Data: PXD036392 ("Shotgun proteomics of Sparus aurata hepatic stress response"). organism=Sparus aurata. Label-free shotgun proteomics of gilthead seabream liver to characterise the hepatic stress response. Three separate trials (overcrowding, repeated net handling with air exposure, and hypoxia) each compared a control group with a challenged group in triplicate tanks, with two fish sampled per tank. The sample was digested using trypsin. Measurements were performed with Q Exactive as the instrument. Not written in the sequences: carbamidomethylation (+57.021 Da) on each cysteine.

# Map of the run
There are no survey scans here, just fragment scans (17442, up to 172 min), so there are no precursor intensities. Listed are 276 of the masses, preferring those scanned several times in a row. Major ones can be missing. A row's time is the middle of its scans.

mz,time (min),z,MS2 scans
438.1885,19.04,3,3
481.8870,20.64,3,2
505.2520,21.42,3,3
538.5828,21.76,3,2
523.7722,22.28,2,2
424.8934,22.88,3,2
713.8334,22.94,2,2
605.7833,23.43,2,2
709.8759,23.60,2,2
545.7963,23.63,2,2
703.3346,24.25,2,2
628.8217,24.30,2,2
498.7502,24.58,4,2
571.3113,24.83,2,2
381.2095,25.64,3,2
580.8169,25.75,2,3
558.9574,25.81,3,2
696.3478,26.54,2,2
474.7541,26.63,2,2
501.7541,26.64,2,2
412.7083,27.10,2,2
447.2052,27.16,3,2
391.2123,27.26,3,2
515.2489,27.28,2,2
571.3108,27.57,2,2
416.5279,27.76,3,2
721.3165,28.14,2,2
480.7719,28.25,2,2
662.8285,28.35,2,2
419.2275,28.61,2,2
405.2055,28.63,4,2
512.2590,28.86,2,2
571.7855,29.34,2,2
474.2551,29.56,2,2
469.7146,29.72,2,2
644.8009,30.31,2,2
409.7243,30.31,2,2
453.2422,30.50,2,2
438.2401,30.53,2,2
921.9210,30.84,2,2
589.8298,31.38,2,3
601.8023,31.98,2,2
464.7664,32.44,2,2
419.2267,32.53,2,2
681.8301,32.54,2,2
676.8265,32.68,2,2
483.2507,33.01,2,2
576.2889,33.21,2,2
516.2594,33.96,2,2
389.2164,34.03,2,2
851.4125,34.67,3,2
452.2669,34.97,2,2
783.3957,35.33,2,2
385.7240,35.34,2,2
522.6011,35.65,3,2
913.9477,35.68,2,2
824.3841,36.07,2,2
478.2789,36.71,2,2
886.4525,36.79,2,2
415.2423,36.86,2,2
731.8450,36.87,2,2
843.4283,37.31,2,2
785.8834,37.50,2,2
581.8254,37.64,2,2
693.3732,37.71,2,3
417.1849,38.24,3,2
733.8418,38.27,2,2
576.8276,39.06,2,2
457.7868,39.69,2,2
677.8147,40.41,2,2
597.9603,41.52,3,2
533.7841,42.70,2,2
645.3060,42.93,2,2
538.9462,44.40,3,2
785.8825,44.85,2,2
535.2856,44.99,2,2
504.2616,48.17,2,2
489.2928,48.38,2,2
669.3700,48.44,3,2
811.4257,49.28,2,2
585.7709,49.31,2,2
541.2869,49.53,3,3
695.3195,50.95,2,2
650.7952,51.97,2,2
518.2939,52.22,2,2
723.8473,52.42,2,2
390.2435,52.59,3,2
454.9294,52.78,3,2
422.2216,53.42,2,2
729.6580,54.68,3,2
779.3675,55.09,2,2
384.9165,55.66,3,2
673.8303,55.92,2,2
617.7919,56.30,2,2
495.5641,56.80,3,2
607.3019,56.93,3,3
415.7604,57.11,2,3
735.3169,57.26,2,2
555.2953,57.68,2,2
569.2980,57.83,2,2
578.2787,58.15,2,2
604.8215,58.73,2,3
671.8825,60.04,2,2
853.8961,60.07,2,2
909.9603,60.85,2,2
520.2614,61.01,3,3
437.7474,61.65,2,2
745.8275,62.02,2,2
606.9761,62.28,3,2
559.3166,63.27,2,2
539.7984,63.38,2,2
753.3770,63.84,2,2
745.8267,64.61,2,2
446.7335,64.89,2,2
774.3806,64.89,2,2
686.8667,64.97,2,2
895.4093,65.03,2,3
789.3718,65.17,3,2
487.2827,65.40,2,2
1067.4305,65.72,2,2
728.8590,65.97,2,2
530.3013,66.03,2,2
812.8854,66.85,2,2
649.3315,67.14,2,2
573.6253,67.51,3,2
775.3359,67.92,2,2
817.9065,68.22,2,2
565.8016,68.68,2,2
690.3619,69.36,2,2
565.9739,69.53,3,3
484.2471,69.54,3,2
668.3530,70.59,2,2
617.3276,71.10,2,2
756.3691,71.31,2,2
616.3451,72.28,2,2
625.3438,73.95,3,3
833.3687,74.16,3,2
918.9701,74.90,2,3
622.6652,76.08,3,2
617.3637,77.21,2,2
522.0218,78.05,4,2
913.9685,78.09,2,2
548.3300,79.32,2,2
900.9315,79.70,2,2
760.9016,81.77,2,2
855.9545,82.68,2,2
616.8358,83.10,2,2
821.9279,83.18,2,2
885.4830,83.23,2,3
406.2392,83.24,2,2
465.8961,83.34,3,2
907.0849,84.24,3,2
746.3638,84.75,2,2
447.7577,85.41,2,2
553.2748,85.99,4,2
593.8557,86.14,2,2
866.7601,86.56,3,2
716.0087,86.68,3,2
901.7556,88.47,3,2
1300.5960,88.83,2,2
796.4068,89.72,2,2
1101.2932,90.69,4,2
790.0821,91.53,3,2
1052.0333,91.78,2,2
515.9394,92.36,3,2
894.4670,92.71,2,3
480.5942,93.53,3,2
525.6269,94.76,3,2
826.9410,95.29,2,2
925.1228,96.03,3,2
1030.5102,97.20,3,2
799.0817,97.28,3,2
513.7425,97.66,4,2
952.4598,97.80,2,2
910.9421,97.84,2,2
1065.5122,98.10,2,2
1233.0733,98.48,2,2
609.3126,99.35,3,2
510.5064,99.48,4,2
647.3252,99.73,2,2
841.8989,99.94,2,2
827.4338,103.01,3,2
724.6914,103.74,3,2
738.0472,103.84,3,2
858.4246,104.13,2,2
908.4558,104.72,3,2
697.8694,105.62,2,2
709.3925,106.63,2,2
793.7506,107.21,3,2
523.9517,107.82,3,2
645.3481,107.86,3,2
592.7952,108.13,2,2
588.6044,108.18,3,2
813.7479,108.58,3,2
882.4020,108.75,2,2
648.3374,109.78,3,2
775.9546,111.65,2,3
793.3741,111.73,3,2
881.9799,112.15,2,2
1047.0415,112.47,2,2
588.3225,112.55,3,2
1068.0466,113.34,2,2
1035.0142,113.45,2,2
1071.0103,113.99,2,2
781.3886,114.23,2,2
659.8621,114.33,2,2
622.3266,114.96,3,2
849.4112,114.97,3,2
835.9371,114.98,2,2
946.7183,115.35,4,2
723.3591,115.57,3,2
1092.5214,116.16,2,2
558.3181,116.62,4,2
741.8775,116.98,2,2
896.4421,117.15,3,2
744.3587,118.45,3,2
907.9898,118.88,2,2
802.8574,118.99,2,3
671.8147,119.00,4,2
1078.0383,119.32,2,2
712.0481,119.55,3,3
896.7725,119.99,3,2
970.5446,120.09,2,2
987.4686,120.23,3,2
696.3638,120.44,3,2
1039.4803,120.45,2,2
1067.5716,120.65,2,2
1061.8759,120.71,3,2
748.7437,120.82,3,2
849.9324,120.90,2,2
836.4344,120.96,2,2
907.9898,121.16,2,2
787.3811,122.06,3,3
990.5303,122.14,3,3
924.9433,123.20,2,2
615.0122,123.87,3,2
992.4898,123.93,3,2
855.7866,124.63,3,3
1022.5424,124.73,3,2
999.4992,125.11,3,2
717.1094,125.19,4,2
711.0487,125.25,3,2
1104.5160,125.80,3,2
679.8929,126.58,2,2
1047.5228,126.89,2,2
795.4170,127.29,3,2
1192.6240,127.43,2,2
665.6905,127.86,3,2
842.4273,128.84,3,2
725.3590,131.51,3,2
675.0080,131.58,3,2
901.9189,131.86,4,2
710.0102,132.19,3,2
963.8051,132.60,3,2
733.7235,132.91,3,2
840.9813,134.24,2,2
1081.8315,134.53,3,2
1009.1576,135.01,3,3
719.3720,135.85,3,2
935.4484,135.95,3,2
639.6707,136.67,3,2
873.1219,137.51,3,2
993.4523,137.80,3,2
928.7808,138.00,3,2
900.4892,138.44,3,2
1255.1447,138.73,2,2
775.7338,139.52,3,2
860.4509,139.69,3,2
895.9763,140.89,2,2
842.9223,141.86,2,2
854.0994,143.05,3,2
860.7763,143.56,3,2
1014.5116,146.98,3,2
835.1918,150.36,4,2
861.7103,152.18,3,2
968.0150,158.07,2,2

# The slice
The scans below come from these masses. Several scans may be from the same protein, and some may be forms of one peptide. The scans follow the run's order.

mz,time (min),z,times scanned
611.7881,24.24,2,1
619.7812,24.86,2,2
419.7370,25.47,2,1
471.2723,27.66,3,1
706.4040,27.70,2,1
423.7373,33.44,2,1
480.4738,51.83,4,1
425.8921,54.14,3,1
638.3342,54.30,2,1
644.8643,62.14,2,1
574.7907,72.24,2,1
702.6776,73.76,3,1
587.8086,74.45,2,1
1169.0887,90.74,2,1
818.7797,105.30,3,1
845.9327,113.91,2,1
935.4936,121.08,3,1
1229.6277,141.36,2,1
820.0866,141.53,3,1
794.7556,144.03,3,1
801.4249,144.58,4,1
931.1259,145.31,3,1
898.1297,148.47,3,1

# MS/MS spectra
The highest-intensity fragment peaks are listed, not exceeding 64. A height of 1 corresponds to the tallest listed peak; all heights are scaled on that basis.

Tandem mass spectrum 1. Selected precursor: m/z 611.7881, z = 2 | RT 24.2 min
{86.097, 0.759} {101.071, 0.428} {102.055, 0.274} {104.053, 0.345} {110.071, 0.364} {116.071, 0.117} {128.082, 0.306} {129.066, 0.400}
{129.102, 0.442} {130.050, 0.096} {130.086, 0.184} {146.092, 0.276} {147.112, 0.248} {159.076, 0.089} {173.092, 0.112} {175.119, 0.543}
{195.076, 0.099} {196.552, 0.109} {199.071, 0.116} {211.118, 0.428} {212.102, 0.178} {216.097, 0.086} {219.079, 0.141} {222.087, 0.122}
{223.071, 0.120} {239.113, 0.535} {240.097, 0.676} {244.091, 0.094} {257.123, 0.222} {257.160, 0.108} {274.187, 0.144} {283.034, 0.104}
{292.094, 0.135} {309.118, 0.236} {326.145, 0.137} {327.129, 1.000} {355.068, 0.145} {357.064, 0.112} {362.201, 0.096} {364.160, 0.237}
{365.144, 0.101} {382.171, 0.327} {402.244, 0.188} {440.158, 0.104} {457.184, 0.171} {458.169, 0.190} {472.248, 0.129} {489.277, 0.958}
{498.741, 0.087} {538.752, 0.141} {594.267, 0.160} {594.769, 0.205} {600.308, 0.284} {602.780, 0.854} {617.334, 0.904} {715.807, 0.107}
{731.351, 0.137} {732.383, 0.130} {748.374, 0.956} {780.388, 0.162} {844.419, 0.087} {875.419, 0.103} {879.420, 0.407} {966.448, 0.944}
Peptide call: QQSMMQSQVR
Conf.: 99%
From: LIM and SH3 domain protein 1 (LASP1, A0A671W8L0)
Annotated peaks: 101.071 (a_1), 104.053 (imm M), 175.119 (y_1), 216.097 (internal QS), 219.079 (internal SM), 239.113 (b_2-H2O), 240.097 (b_2-NH3), 257.123 (b_2), 257.160 (y_2-NH3), 274.187 (y_2), 326.145 (b_3-H2O), 327.129 (b_3-NH3), 402.244 (y_3), 457.184 (b_4-H2O), 458.169 (b_4-NH3), 472.248 (y_4-NH3), 489.277 (y_4), 538.752 (y_9-H2O++), 600.308 (y_5-NH3), 602.780 (p-H2O++), 617.334 (y_5), 731.351 (y_6-NH3), 748.374 (y_6), 879.420 (y_7), 966.448 (y_8)

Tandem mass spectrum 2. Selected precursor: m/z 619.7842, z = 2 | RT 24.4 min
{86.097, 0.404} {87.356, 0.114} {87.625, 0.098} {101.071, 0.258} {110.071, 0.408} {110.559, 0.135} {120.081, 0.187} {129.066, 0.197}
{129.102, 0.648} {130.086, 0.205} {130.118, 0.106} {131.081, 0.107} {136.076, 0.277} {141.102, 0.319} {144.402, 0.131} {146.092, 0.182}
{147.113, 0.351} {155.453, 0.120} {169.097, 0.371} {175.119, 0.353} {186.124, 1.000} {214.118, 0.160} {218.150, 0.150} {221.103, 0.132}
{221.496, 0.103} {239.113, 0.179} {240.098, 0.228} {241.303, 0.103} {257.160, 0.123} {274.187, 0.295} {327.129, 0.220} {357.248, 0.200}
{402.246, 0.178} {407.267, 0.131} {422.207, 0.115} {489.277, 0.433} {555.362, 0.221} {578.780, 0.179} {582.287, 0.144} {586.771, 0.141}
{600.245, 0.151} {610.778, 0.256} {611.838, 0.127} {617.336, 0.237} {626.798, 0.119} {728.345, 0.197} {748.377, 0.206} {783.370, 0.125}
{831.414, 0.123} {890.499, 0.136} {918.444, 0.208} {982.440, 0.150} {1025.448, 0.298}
Relative to scan 1, this peptide measures about 15.99 Da heavier. The peaks in common include that scan's y_1, y_2, y_3, y_4, y_5 and y_6. Moved by the same mass: that scan's y_8 to 982.440.
Peptide call: QQSM[+15.9949]MQSQVR
Conf.: 98%
From: LIM and SH3 domain protein 1 (LASP1, A0A671W8L0)
Annotated peaks: 101.071 (a_1), 175.119 (y_1), 239.113 (b_2-H2O), 240.098 (b_2-NH3), 257.160 (y_2-NH3), 274.187 (y_2), 327.129 (b_3-NH3), 402.246 (y_3), 489.277 (y_4), 610.778 (p-H2O++), 617.336 (y_5), 748.377 (y_6), 831.414 (y_7-CH4SO), 918.444 (y_8-CH4SO), 982.440 (y_8)

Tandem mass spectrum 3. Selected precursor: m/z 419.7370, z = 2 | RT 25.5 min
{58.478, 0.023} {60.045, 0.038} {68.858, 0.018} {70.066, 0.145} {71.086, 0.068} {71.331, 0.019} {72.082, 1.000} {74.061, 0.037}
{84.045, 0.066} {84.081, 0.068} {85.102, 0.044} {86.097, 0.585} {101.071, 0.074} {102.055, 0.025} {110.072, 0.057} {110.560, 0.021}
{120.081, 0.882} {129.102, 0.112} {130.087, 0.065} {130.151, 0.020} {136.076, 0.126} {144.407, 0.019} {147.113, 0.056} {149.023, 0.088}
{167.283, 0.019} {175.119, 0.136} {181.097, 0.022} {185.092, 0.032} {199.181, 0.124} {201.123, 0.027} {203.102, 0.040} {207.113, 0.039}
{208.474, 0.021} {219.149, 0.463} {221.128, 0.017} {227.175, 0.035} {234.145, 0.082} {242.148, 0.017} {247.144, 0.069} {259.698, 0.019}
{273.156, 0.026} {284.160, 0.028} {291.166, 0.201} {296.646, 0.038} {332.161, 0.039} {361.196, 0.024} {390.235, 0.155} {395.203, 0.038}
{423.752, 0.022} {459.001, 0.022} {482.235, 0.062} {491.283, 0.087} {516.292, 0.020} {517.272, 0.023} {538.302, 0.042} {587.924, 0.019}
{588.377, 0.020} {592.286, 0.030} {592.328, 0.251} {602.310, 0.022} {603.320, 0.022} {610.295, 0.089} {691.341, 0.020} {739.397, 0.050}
Peptide call: VFTTVGSK
Conf.: 99%
From: Fatty acid synthase (FASN, A0A671VHI1)
Annotated peaks: 60.045 (imm S), 72.082 (imm V), 74.061 (imm T), 84.081 (imm K-NH3), 120.081 (imm F), 129.102 (y_1-H2O), 130.087 (y_1-NH3), 147.113 (y_1), 185.092 (internal TT-H2O), 201.123 (internal TV), 203.102 (internal TT), 219.149 (a_2), 234.145 (y_2), 247.144 (b_2), 273.156 (y_3-H2O), 291.166 (y_3), 361.196 (y_7-H2O++), 390.235 (y_4), 491.283 (y_5), 592.328 (y_6), 739.397 (y_7)

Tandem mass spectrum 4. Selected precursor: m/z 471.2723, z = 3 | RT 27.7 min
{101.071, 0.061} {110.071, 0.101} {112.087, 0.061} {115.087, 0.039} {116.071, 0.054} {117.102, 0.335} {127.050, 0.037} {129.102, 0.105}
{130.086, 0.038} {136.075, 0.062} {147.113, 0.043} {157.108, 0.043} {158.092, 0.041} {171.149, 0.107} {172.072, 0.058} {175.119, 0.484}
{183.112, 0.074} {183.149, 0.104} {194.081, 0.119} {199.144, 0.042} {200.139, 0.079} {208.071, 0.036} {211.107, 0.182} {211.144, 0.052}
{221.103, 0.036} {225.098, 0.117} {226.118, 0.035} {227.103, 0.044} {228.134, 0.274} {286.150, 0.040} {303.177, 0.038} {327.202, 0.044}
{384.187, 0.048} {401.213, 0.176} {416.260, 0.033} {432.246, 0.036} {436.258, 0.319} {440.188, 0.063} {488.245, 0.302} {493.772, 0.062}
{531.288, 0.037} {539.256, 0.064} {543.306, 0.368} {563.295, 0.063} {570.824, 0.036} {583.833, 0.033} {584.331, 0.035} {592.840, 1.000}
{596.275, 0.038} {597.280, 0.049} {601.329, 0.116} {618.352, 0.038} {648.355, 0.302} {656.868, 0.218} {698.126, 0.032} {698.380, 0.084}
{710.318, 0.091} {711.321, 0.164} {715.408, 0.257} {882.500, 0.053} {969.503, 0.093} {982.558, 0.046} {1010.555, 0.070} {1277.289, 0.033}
Peptide call: VQVVDRPTTIQR
Conf.: 99%
From: Fatty acid synthase (FASN, A0A671VHI1)
Annotated peaks: 101.071 (imm Q), 112.087 (imm R-NH3), 157.108 (y_1-H2O), 158.092 (y_1-NH3), 171.149 (internal VV-CO), 175.119 (y_1), 199.144 (internal VV), 200.139 (a_2), 211.107 (b_2-NH3), 228.134 (b_2), 286.150 (y_2-NH3), 303.177 (y_2), 327.202 (b_3), 416.260 (y_3), 436.258 (y_7++), 493.772 (y_8++), 543.306 (y_9++), 583.833 (y_10-H2O++), 584.331 (y_10-NH3++), 592.840 (y_10++), 601.329 (y_5-NH3), 618.352 (y_5), 648.355 (y_11-NH3++), 656.868 (y_11++), 698.380 (y_6-NH3), 715.408 (y_6), 969.503 (y_8-NH3)
Probable co-eluting peptide: SHSAGVGNPLSPER (3+), giving 225.098 (b_2), 401.213 (y_3), 440.188 (b_5), 488.245 (y_4), 539.256 (b_6), 596.275 (b_7), 710.318 (b_8)

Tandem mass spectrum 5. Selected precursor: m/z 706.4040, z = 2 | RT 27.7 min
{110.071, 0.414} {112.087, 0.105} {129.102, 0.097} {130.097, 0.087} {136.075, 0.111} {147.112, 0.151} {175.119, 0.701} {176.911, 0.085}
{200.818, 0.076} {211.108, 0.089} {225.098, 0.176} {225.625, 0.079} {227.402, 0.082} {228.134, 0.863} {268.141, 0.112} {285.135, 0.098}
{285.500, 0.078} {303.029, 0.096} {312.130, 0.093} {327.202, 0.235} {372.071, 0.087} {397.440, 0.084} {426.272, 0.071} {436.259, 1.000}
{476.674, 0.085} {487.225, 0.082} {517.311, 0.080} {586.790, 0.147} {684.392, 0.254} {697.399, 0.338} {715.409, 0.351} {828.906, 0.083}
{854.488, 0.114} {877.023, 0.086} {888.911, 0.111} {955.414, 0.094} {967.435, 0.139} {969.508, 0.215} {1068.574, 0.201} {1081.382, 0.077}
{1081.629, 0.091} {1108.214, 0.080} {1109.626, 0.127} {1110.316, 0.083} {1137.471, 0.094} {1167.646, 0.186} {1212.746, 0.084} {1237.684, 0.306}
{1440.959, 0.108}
Same neutral mass as scan 4, in a different charge state and at about the same time. Shared peaks include that scan's b_2, b_3, y_1, y_6 and y_7++.
Peptide call: VQVVDRPTTIQR
Conf.: 99%
From: Fatty acid synthase (FASN, A0A671VHI1)
Annotated peaks: 112.087 (imm R-NH3), 175.119 (y_1), 211.108 (b_2-NH3), 228.134 (b_2), 327.202 (b_3), 426.272 (b_4), 436.259 (y_7++), 517.311 (y_4), 697.399 (b_6), 715.409 (y_6), 854.488 (y_7-NH3), 969.508 (y_8-NH3), 1068.574 (y_9-NH3), 1081.629 (a_10), 1109.626 (b_10), 1167.646 (y_10-NH3), 1237.684 (b_11)

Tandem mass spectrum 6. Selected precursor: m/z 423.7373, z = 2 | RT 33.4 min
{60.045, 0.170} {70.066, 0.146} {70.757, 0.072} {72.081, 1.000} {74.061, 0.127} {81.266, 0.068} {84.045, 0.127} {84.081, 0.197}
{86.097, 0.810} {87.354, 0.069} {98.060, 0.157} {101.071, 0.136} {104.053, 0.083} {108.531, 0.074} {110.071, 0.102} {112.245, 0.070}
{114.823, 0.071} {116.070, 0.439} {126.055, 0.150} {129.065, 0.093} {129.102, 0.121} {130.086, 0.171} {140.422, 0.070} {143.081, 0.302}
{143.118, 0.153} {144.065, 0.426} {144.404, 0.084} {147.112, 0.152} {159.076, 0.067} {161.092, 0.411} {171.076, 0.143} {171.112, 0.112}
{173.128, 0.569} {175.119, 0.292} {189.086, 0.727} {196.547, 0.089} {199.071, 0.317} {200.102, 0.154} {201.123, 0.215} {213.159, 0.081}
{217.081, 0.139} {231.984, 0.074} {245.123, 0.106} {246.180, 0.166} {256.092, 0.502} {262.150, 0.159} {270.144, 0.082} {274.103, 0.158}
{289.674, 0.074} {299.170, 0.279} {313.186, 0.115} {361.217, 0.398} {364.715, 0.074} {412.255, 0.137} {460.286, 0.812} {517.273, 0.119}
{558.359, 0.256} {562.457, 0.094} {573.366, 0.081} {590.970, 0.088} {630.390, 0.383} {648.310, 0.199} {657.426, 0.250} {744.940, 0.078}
Peptide call: DTGLVVSR
Conf.: 99%
From: Fatty acid synthase (FASN, A0A671VHI1)
Annotated peaks: 60.045 (imm S), 72.081 (imm V), 74.061 (imm T), 86.097 (imm L/I), 143.118 (internal GL-CO), 159.076 (internal TG), 171.112 (internal GL), 175.119 (y_1), 189.086 (a_2), 199.071 (b_2-H2O), 213.159 (internal LV), 217.081 (b_2), 245.123 (y_2-NH3), 256.092 (b_3-H2O), 262.150 (y_2), 274.103 (b_3), 361.217 (y_3), 460.286 (y_4), 573.366 (y_5), 630.390 (y_6)

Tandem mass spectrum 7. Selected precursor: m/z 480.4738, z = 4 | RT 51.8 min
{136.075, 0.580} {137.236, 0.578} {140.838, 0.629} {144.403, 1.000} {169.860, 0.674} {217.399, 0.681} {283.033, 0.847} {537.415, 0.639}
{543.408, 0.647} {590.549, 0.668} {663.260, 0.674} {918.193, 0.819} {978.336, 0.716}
Peptide call: unidentified

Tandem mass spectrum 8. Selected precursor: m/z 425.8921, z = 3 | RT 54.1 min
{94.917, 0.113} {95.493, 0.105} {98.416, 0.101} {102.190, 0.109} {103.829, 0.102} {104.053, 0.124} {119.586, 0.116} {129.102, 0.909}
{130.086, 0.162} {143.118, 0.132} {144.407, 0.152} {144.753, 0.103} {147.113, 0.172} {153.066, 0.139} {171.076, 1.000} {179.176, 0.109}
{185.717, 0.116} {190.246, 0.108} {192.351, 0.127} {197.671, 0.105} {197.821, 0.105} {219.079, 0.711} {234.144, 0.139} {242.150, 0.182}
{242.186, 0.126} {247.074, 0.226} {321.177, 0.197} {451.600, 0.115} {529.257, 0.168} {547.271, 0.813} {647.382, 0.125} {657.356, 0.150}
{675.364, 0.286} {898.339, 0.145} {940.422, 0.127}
Peptide call: DMAGLLKPESSK
Conf.: 99%
From: Pyruvate carboxylase (PC, A0A671YZ76)
Annotated peaks: 104.053 (imm M), 129.102 (y_1-H2O), 130.086 (y_1-NH3), 147.113 (y_1), 219.079 (a_2), 234.144 (y_2), 242.150 (internal AGL), 242.186 (internal LK), 247.074 (b_2), 321.177 (y_3), 529.257 (y_5-H2O), 547.271 (y_5), 657.356 (y_6-H2O), 675.364 (y_6)

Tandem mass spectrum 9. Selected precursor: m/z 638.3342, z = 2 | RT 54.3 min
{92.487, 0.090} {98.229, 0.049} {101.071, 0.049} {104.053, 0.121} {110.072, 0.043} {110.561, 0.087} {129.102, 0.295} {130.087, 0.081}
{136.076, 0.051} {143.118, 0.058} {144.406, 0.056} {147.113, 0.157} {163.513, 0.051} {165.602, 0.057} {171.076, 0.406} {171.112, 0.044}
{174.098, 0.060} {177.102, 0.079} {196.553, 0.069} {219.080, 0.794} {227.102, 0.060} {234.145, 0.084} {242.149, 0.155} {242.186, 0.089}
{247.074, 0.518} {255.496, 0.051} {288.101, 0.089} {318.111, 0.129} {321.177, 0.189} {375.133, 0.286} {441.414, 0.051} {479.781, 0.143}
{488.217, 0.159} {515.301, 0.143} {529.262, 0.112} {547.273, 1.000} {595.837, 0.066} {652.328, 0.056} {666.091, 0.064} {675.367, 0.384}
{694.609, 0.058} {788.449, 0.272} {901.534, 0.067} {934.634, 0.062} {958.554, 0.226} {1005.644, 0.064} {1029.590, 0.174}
The same neutral mass as scan 8, at another charge and at about the same time. Shared peaks include that scan's b_2, y_1, y_2, y_3, y_5 and y_6.
Peptide call: DMAGLLKPESSK
Conf.: 99%
From: Pyruvate carboxylase (PC, A0A671YZ76)
Annotated peaks: 104.053 (imm M), 129.102 (y_1-H2O), 130.087 (y_1-NH3), 143.118 (internal GL-CO), 147.113 (y_1), 171.112 (internal GL), 219.080 (a_2), 227.102 (internal PE), 234.145 (y_2), 242.149 (internal AGL), 242.186 (internal LK), 247.074 (b_2), 318.111 (b_3), 321.177 (y_3), 375.133 (b_4), 479.781 (y_9++), 488.217 (b_5), 515.301 (y_10++), 529.262 (y_5-H2O), 547.273 (y_5), 675.367 (y_6), 788.449 (y_7), 901.534 (y_8), 958.554 (y_9), 1029.590 (y_10)

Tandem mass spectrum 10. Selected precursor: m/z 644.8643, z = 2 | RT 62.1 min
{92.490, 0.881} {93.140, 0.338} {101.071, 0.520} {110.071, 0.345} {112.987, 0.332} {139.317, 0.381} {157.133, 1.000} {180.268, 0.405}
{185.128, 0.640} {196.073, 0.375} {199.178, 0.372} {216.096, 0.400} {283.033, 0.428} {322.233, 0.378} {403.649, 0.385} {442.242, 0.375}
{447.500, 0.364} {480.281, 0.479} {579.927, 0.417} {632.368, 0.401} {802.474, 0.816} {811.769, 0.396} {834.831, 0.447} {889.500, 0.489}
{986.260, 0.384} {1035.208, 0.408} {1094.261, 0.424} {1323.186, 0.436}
Peptide call: AISQSGLTSVGIR
Conf.: 90%
From: a variant or close relative of Proteasome subunit alpha type (LOC115573545, A0A671VIW7)
Annotated peaks: 101.071 (imm Q), 157.133 (a_2), 185.128 (b_2), 632.368 (y_6), 802.474 (y_8), 889.500 (y_9)

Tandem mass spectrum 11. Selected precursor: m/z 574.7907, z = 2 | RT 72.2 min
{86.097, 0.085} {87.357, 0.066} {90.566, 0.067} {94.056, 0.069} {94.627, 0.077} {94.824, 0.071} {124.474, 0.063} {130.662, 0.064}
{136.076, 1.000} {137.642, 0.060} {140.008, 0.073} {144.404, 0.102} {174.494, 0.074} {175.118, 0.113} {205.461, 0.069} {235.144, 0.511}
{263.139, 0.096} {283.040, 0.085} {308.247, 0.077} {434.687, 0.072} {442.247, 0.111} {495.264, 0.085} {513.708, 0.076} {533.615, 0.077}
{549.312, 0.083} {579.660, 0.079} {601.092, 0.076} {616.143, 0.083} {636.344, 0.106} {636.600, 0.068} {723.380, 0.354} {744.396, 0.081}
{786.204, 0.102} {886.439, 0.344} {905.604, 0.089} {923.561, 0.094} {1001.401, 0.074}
Peptide call: VYYSSLNFR
Conf.: 99%
From: Fatty acid synthase (FASN, A0A671VHI1)
Annotated peaks: 86.097 (imm L/I), 136.076 (imm Y), 175.118 (y_1), 235.144 (a_2), 263.139 (b_2), 549.312 (y_4), 636.344 (y_5), 723.380 (y_6), 886.439 (y_7)

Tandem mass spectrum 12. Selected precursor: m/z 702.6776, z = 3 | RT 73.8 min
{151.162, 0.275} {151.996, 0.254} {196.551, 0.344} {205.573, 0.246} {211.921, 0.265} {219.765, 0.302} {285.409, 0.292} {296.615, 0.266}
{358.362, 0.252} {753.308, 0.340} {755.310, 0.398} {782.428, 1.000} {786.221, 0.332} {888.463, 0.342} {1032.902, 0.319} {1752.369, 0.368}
Peptide call: MQAASHEPPEFVPYPHLR
Conf.: 60%
From: Cytochrome c oxidase subunit (COX6a2, A0A0F6MX59), if the peptide is right
Annotated peaks: 755.310 (b_7), 782.428 (y_6), 888.463 (y_15++)

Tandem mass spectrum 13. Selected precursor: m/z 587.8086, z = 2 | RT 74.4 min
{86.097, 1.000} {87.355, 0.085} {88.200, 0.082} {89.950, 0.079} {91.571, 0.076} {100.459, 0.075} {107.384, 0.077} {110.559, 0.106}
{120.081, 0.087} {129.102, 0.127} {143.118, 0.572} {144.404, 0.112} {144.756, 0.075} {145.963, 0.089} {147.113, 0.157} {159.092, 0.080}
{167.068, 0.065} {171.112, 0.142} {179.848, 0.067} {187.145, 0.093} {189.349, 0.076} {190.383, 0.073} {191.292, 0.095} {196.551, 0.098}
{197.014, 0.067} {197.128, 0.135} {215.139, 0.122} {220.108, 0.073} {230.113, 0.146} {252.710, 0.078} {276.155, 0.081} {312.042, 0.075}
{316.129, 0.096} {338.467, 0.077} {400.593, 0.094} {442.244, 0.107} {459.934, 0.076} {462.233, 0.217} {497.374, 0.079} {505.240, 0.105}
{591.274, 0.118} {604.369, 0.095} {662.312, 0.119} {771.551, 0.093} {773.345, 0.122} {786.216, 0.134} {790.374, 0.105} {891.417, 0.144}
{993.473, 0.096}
Peptide call: GLLTQAEWEK
Conf.: 99%
From: Fatty acid synthase (FASN, A0A671VHI1)
Annotated peaks: 86.097 (imm L/I), 129.102 (y_1-H2O), 143.118 (a_2), 147.113 (y_1), 159.092 (imm W), 171.112 (b_2), 187.145 (internal LT-CO), 197.128 (internal LT-H2O), 215.139 (internal LT), 230.113 (internal TQ), 276.155 (y_2), 316.129 (internal EW), 462.233 (y_3), 591.274 (y_4), 662.312 (y_5), 773.345 (y_6-NH3), 790.374 (y_6), 891.417 (y_7)

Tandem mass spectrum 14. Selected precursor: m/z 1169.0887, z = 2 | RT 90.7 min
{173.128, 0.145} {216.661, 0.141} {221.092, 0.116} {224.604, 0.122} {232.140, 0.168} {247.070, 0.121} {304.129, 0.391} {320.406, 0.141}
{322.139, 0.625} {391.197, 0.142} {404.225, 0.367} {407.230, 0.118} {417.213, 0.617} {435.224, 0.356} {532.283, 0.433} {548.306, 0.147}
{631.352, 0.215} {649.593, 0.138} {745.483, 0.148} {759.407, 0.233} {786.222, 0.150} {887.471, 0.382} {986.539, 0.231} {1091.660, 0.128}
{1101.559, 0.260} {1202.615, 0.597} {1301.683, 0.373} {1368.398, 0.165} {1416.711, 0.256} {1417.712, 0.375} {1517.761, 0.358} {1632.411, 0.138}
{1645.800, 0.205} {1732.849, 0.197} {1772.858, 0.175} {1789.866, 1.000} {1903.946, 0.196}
Peptide call: GYTLIGSQTDVTDVQQVQATGR
Conf.: 99%
From: Fatty acid synthase (FASN, A0A671VHI1)
Annotated peaks: 221.092 (b_2), 232.140 (y_2), 304.129 (b_3-H2O), 322.139 (b_3), 404.225 (y_4), 407.230 (a_4), 417.213 (b_4-H2O), 435.224 (b_4), 532.283 (y_5), 548.306 (b_5), 631.352 (y_6), 759.407 (y_7), 887.471 (y_8), 986.539 (y_9), 1101.559 (y_10), 1202.615 (y_11), 1301.683 (y_12), 1416.711 (y_13), 1417.712 (y_13 isotope), 1517.761 (y_14), 1645.800 (y_15), 1732.849 (y_16), 1772.858 (y_17-NH3), 1789.866 (y_17)

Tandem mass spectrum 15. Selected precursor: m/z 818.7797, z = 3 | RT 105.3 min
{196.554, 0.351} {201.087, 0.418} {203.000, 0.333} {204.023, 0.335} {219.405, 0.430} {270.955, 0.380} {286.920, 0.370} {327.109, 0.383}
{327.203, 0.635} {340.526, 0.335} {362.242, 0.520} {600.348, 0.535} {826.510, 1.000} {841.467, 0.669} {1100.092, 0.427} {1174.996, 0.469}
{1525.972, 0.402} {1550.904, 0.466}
Peptide call: GIVGVNSFGFGGSNVHVILRPAEK
Conf.: 60%
From: Fatty acid synthase (FASN, A0A671VHI1), if the peptide is right
Annotated peaks: 327.203 (b_4), 600.348 (y_5), 826.510 (y_7)

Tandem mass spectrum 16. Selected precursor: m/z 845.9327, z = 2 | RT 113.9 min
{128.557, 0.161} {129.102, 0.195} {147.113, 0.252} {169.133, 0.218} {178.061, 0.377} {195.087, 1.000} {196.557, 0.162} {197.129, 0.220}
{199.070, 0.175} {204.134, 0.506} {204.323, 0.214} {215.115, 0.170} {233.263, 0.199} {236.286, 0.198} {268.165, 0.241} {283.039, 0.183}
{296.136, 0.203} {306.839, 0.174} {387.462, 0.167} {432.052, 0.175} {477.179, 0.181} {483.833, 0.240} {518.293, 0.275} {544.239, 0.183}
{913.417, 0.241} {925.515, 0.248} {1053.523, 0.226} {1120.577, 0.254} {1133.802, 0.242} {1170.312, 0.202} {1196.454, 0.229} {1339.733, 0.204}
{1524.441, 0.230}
Peptide call: GHTNNLEFFLSNIGK
Conf.: 99%
From: Fatty acid synthase (FASN, A0A671VHI1)
Annotated peaks: 129.102 (y_1-H2O), 147.113 (y_1), 195.087 (b_2), 204.134 (y_2), 296.136 (b_3), 518.293 (y_5), 913.417 (b_8), 925.515 (y_8)

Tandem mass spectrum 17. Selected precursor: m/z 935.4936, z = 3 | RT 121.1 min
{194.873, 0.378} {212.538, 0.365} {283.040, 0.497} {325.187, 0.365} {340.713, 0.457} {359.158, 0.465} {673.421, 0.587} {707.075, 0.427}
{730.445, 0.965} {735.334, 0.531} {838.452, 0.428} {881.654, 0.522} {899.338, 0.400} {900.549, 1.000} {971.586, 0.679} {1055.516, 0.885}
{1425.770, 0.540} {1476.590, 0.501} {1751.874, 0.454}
Peptide call: FLVEEHQATPVQYGAYAGIGGIGSVIK
Conf.: 60%
From: Saccharopine dehydrogenase-like oxidoreductase (SCCPDH, A0A671UW85), if the peptide is right
Annotated peaks: 325.187 (internal PVQ), 673.421 (y_7), 730.445 (y_8), 900.549 (y_10), 971.586 (y_11), 1055.516 (b_9), 1425.770 (y_15)

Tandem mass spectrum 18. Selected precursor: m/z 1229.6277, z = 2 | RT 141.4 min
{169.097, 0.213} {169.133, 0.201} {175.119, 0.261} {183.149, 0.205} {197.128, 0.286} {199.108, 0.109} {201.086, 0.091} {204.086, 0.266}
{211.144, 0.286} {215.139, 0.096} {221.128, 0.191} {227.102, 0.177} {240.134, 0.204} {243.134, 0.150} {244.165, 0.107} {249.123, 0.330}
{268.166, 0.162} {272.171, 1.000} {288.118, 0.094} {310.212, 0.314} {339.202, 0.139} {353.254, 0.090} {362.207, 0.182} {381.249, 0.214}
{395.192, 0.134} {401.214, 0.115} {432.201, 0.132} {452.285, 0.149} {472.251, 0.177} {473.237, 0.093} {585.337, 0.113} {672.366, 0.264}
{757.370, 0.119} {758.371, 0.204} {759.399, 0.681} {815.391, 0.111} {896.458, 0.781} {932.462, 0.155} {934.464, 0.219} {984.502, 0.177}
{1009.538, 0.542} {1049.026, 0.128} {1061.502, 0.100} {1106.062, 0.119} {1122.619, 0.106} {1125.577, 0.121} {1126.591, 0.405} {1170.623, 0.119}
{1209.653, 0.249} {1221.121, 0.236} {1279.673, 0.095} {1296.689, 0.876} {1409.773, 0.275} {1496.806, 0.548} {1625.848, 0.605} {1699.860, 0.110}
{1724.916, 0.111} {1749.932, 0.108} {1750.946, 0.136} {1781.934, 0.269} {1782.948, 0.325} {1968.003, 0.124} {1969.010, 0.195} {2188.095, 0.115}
Peptide call: TFLEGEGVESISSIIHSSLAEPR
Conf.: 99%
From: Fatty acid synthase (FASN, A0A671VHI1)
Annotated peaks: 175.119 (y_1), 199.108 (internal EP-CO), 201.086 (internal AE), 215.139 (internal LE-CO), 221.128 (a_2), 227.102 (internal EP), 243.134 (internal LE), 249.123 (b_2), 272.171 (y_2), 362.207 (b_3), 401.214 (y_3), 472.251 (y_4), 473.237 (b_4-H2O), 585.337 (y_5), 672.366 (y_6), 759.399 (y_7), 815.391 (b_8-H2O), 896.458 (y_8), 984.502 (y_19++), 1009.538 (y_9), 1049.026 (y_20++), 1122.619 (y_10), 1209.653 (y_11), 1221.121 (p-NH3++), 1279.673 (y_12-NH3), 1296.689 (y_12), 1409.773 (y_13), 1496.806 (y_14), 1625.848 (y_15), 1699.860 (b_16), 1724.916 (y_16), 1781.934 (y_17), 1782.948 (y_17 isotope), 1968.003 (y_19), 1969.010 (y_19 isotope)

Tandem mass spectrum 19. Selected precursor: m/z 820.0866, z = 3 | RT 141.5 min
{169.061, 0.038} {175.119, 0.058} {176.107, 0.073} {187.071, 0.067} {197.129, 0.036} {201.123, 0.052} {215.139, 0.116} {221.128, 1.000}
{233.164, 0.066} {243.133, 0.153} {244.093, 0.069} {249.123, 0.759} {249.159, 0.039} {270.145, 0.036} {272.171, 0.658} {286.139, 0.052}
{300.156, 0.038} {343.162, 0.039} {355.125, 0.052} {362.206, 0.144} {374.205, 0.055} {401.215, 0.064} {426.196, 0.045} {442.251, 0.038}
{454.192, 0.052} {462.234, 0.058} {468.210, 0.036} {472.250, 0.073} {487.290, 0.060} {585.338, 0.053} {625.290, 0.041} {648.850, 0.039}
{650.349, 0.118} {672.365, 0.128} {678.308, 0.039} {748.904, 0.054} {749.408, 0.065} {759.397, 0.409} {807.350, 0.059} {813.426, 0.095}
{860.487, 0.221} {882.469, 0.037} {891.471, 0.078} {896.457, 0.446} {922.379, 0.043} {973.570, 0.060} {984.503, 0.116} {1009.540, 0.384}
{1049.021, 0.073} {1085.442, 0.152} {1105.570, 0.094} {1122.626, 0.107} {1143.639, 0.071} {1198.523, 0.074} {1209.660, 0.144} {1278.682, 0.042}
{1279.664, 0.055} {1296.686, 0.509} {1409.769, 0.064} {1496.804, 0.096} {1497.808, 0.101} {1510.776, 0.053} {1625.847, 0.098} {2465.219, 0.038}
Same neutral mass as scan 18, in a different charge state and at about the same time. Recurring here: scan 18's y_10, y_11, y_12, y_13, y_14, y_15, y_19++ and y_20++.
Peptide call: TFLEGEGVESISSIIHSSLAEPR
Conf.: 99%
From: Fatty acid synthase (FASN, A0A671VHI1)
Annotated peaks: 169.061 (internal EG-H2O), 175.119 (y_1), 187.071 (internal EG), 201.123 (internal SI), 215.139 (internal LE-CO), 221.128 (a_2), 243.133 (internal LE), 244.093 (internal GEG), 249.123 (b_2), 272.171 (y_2), 286.139 (internal EGV), 300.156 (internal LEG), 343.162 (internal GEGV), 362.206 (b_3), 401.215 (y_3), 472.250 (y_4), 585.338 (y_5), 648.850 (y_12++), 672.365 (y_6), 748.904 (y_14++), 749.408 (y_14++ isotope), 759.397 (y_7), 813.426 (y_15++), 882.469 (y_17-H2O++), 891.471 (y_17++), 896.457 (y_8), 984.503 (y_19++), 1009.540 (y_9), 1049.021 (y_20++), 1105.570 (y_21++), 1122.626 (y_10), 1209.660 (y_11), 1278.682 (y_12-H2O), 1279.664 (y_12-NH3), 1296.686 (y_12), 1409.769 (y_13), 1496.804 (y_14), 1497.808 (y_14 isotope), 1625.847 (y_15)

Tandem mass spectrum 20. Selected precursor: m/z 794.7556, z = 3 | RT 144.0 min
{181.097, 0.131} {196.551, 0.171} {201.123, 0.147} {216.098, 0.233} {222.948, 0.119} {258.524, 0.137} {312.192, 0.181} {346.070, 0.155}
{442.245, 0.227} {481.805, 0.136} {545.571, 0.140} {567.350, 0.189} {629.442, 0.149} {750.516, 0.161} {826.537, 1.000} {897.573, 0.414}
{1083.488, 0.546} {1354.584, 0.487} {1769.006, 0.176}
Peptide call: SAGVAFHSYYMASIAPTLLAALK
Conf.: 60%
From: Fatty acid synthase (FASN, A0A671VHI1), if the peptide is right
Annotated peaks: 201.123 (internal SI), 216.098 (b_3), 312.192 (internal PTL), 567.350 (internal PTLLAA), 826.537 (y_8), 897.573 (y_9), 1083.488 (b_10), 1354.584 (b_13-H2O)

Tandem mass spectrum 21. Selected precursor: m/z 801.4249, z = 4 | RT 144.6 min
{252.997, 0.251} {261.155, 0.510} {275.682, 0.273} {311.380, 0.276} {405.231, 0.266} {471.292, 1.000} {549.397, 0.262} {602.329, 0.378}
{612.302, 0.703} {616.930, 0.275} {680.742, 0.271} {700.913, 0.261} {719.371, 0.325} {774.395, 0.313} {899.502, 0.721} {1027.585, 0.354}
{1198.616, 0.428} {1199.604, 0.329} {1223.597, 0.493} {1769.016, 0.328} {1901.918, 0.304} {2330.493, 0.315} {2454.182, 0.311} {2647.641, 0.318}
Peptide call: RDGIHSLLESDLTQLLVNPSDPTVMPLNK
Conf.: 90%
From: Fatty acid synthase (FASN, A0A671VHI1)
Annotated peaks: 261.155 (y_2), 471.292 (y_4), 602.329 (y_5), 612.302 (b_11++), 719.371 (b_13++), 774.395 (b_14-H2O++), 899.502 (y_8), 1198.616 (y_11), 1223.597 (b_11)

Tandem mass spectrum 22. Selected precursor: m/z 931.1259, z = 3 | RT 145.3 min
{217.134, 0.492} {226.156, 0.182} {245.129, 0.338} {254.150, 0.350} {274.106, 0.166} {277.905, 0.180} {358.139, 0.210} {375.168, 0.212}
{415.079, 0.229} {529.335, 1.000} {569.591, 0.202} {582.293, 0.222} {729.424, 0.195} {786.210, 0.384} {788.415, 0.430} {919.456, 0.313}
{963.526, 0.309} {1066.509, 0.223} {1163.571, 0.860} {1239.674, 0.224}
Peptide call: GTLFFSNEIQQYTVPFMGSDPSVVK
Conf.: 60%
From: Saccharopine dehydrogenase-like oxidoreductase (SCCPDH, A0A671UW85), if the peptide is right
Annotated peaks: 217.134 (internal PF-CO), 245.129 (internal PF), 254.150 (b_3-H2O), 529.335 (y_5), 582.293 (y_11++), 788.415 (y_8), 919.456 (y_9), 1163.571 (y_11)

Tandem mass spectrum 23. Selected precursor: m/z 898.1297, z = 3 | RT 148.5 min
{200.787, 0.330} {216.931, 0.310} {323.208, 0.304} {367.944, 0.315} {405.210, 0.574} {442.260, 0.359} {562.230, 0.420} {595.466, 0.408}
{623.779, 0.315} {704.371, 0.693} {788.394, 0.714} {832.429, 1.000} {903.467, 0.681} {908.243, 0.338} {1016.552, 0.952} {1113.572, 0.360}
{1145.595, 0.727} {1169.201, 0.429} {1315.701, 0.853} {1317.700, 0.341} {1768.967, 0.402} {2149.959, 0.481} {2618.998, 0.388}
Peptide call: SSHSYIITGGLGGFGLELAQWLTER
Conf.: 90%
From: Fatty acid synthase (FASN, A0A671VHI1)
Annotated peaks: 405.210 (y_3), 562.230 (b_5), 704.371 (y_5), 788.394 (b_7), 832.429 (y_6), 903.467 (y_7), 1016.552 (y_8), 1145.595 (y_9), 1315.701 (y_11)

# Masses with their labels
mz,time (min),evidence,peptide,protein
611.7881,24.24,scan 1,QQSMMQSQVR,LASP1
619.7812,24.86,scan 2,QQSM[+15.9949]MQSQVR,LASP1
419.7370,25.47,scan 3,VFTTVGSK,FASN
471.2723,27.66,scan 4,VQVVDRPTTIQR,FASN
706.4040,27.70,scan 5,VQVVDRPTTIQR,FASN
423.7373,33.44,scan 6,DTGLVVSR,FASN
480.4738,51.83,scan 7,unknown,-
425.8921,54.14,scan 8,DMAGLLKPESSK,Pyruvate carboxylase (A0A671YZ76)
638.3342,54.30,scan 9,DMAGLLKPESSK,Pyruvate carboxylase (A0A671YZ76)
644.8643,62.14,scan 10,AISQSGLTSVGIR,a variant or close relative of Proteasome subunit alpha type (A0A671VIW7)
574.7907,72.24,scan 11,VYYSSLNFR,FASN
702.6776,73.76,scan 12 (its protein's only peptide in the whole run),MQAASHEPPEFVPYPHLR (uncertain),"COX6a2, if the peptide is right (rests on one peptide)"
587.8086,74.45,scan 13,GLLTQAEWEK,FASN
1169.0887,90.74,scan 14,GYTLIGSQTDVTDVQQVQATGR,FASN
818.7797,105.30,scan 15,GIVGVNSFGFGGSNVHVILRPAEK (uncertain),"FASN, if the peptide is right"
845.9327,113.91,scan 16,GHTNNLEFFLSNIGK,FASN
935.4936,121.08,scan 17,FLVEEHQATPVQYGAYAGIGGIGSVIK (uncertain),"SCCPDH, if the peptide is right"
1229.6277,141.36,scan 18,TFLEGEGVESISSIIHSSLAEPR,FASN
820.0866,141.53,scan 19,TFLEGEGVESISSIIHSSLAEPR,FASN
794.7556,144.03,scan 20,SAGVAFHSYYMASIAPTLLAALK (uncertain),"FASN, if the peptide is right"
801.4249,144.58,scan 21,RDGIHSLLESDLTQLLVNPSDPTVMPLNK,FASN
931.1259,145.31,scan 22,GTLFFSNEIQQYTVPFMGSDPSVVK (uncertain),"SCCPDH, if the peptide is right"
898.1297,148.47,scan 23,SSHSYIITGGLGGFGLELAQWLTER,FASN

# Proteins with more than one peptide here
- Scans 3, 4, 5, 6, 11, 13, 14, 16, 18, 19, 21 and 23: 10 peptides of Fatty acid synthase (FASN, A0A671VHI1). These scans cover residues 374-385, 469-490, 529-536, 788-802, 1383-1392, 1575-1583, 1704-1711, 1892-1916, 2213-2241 and 2485-2507 of its 2513 residues. Scans 15 and 20 may belong here too.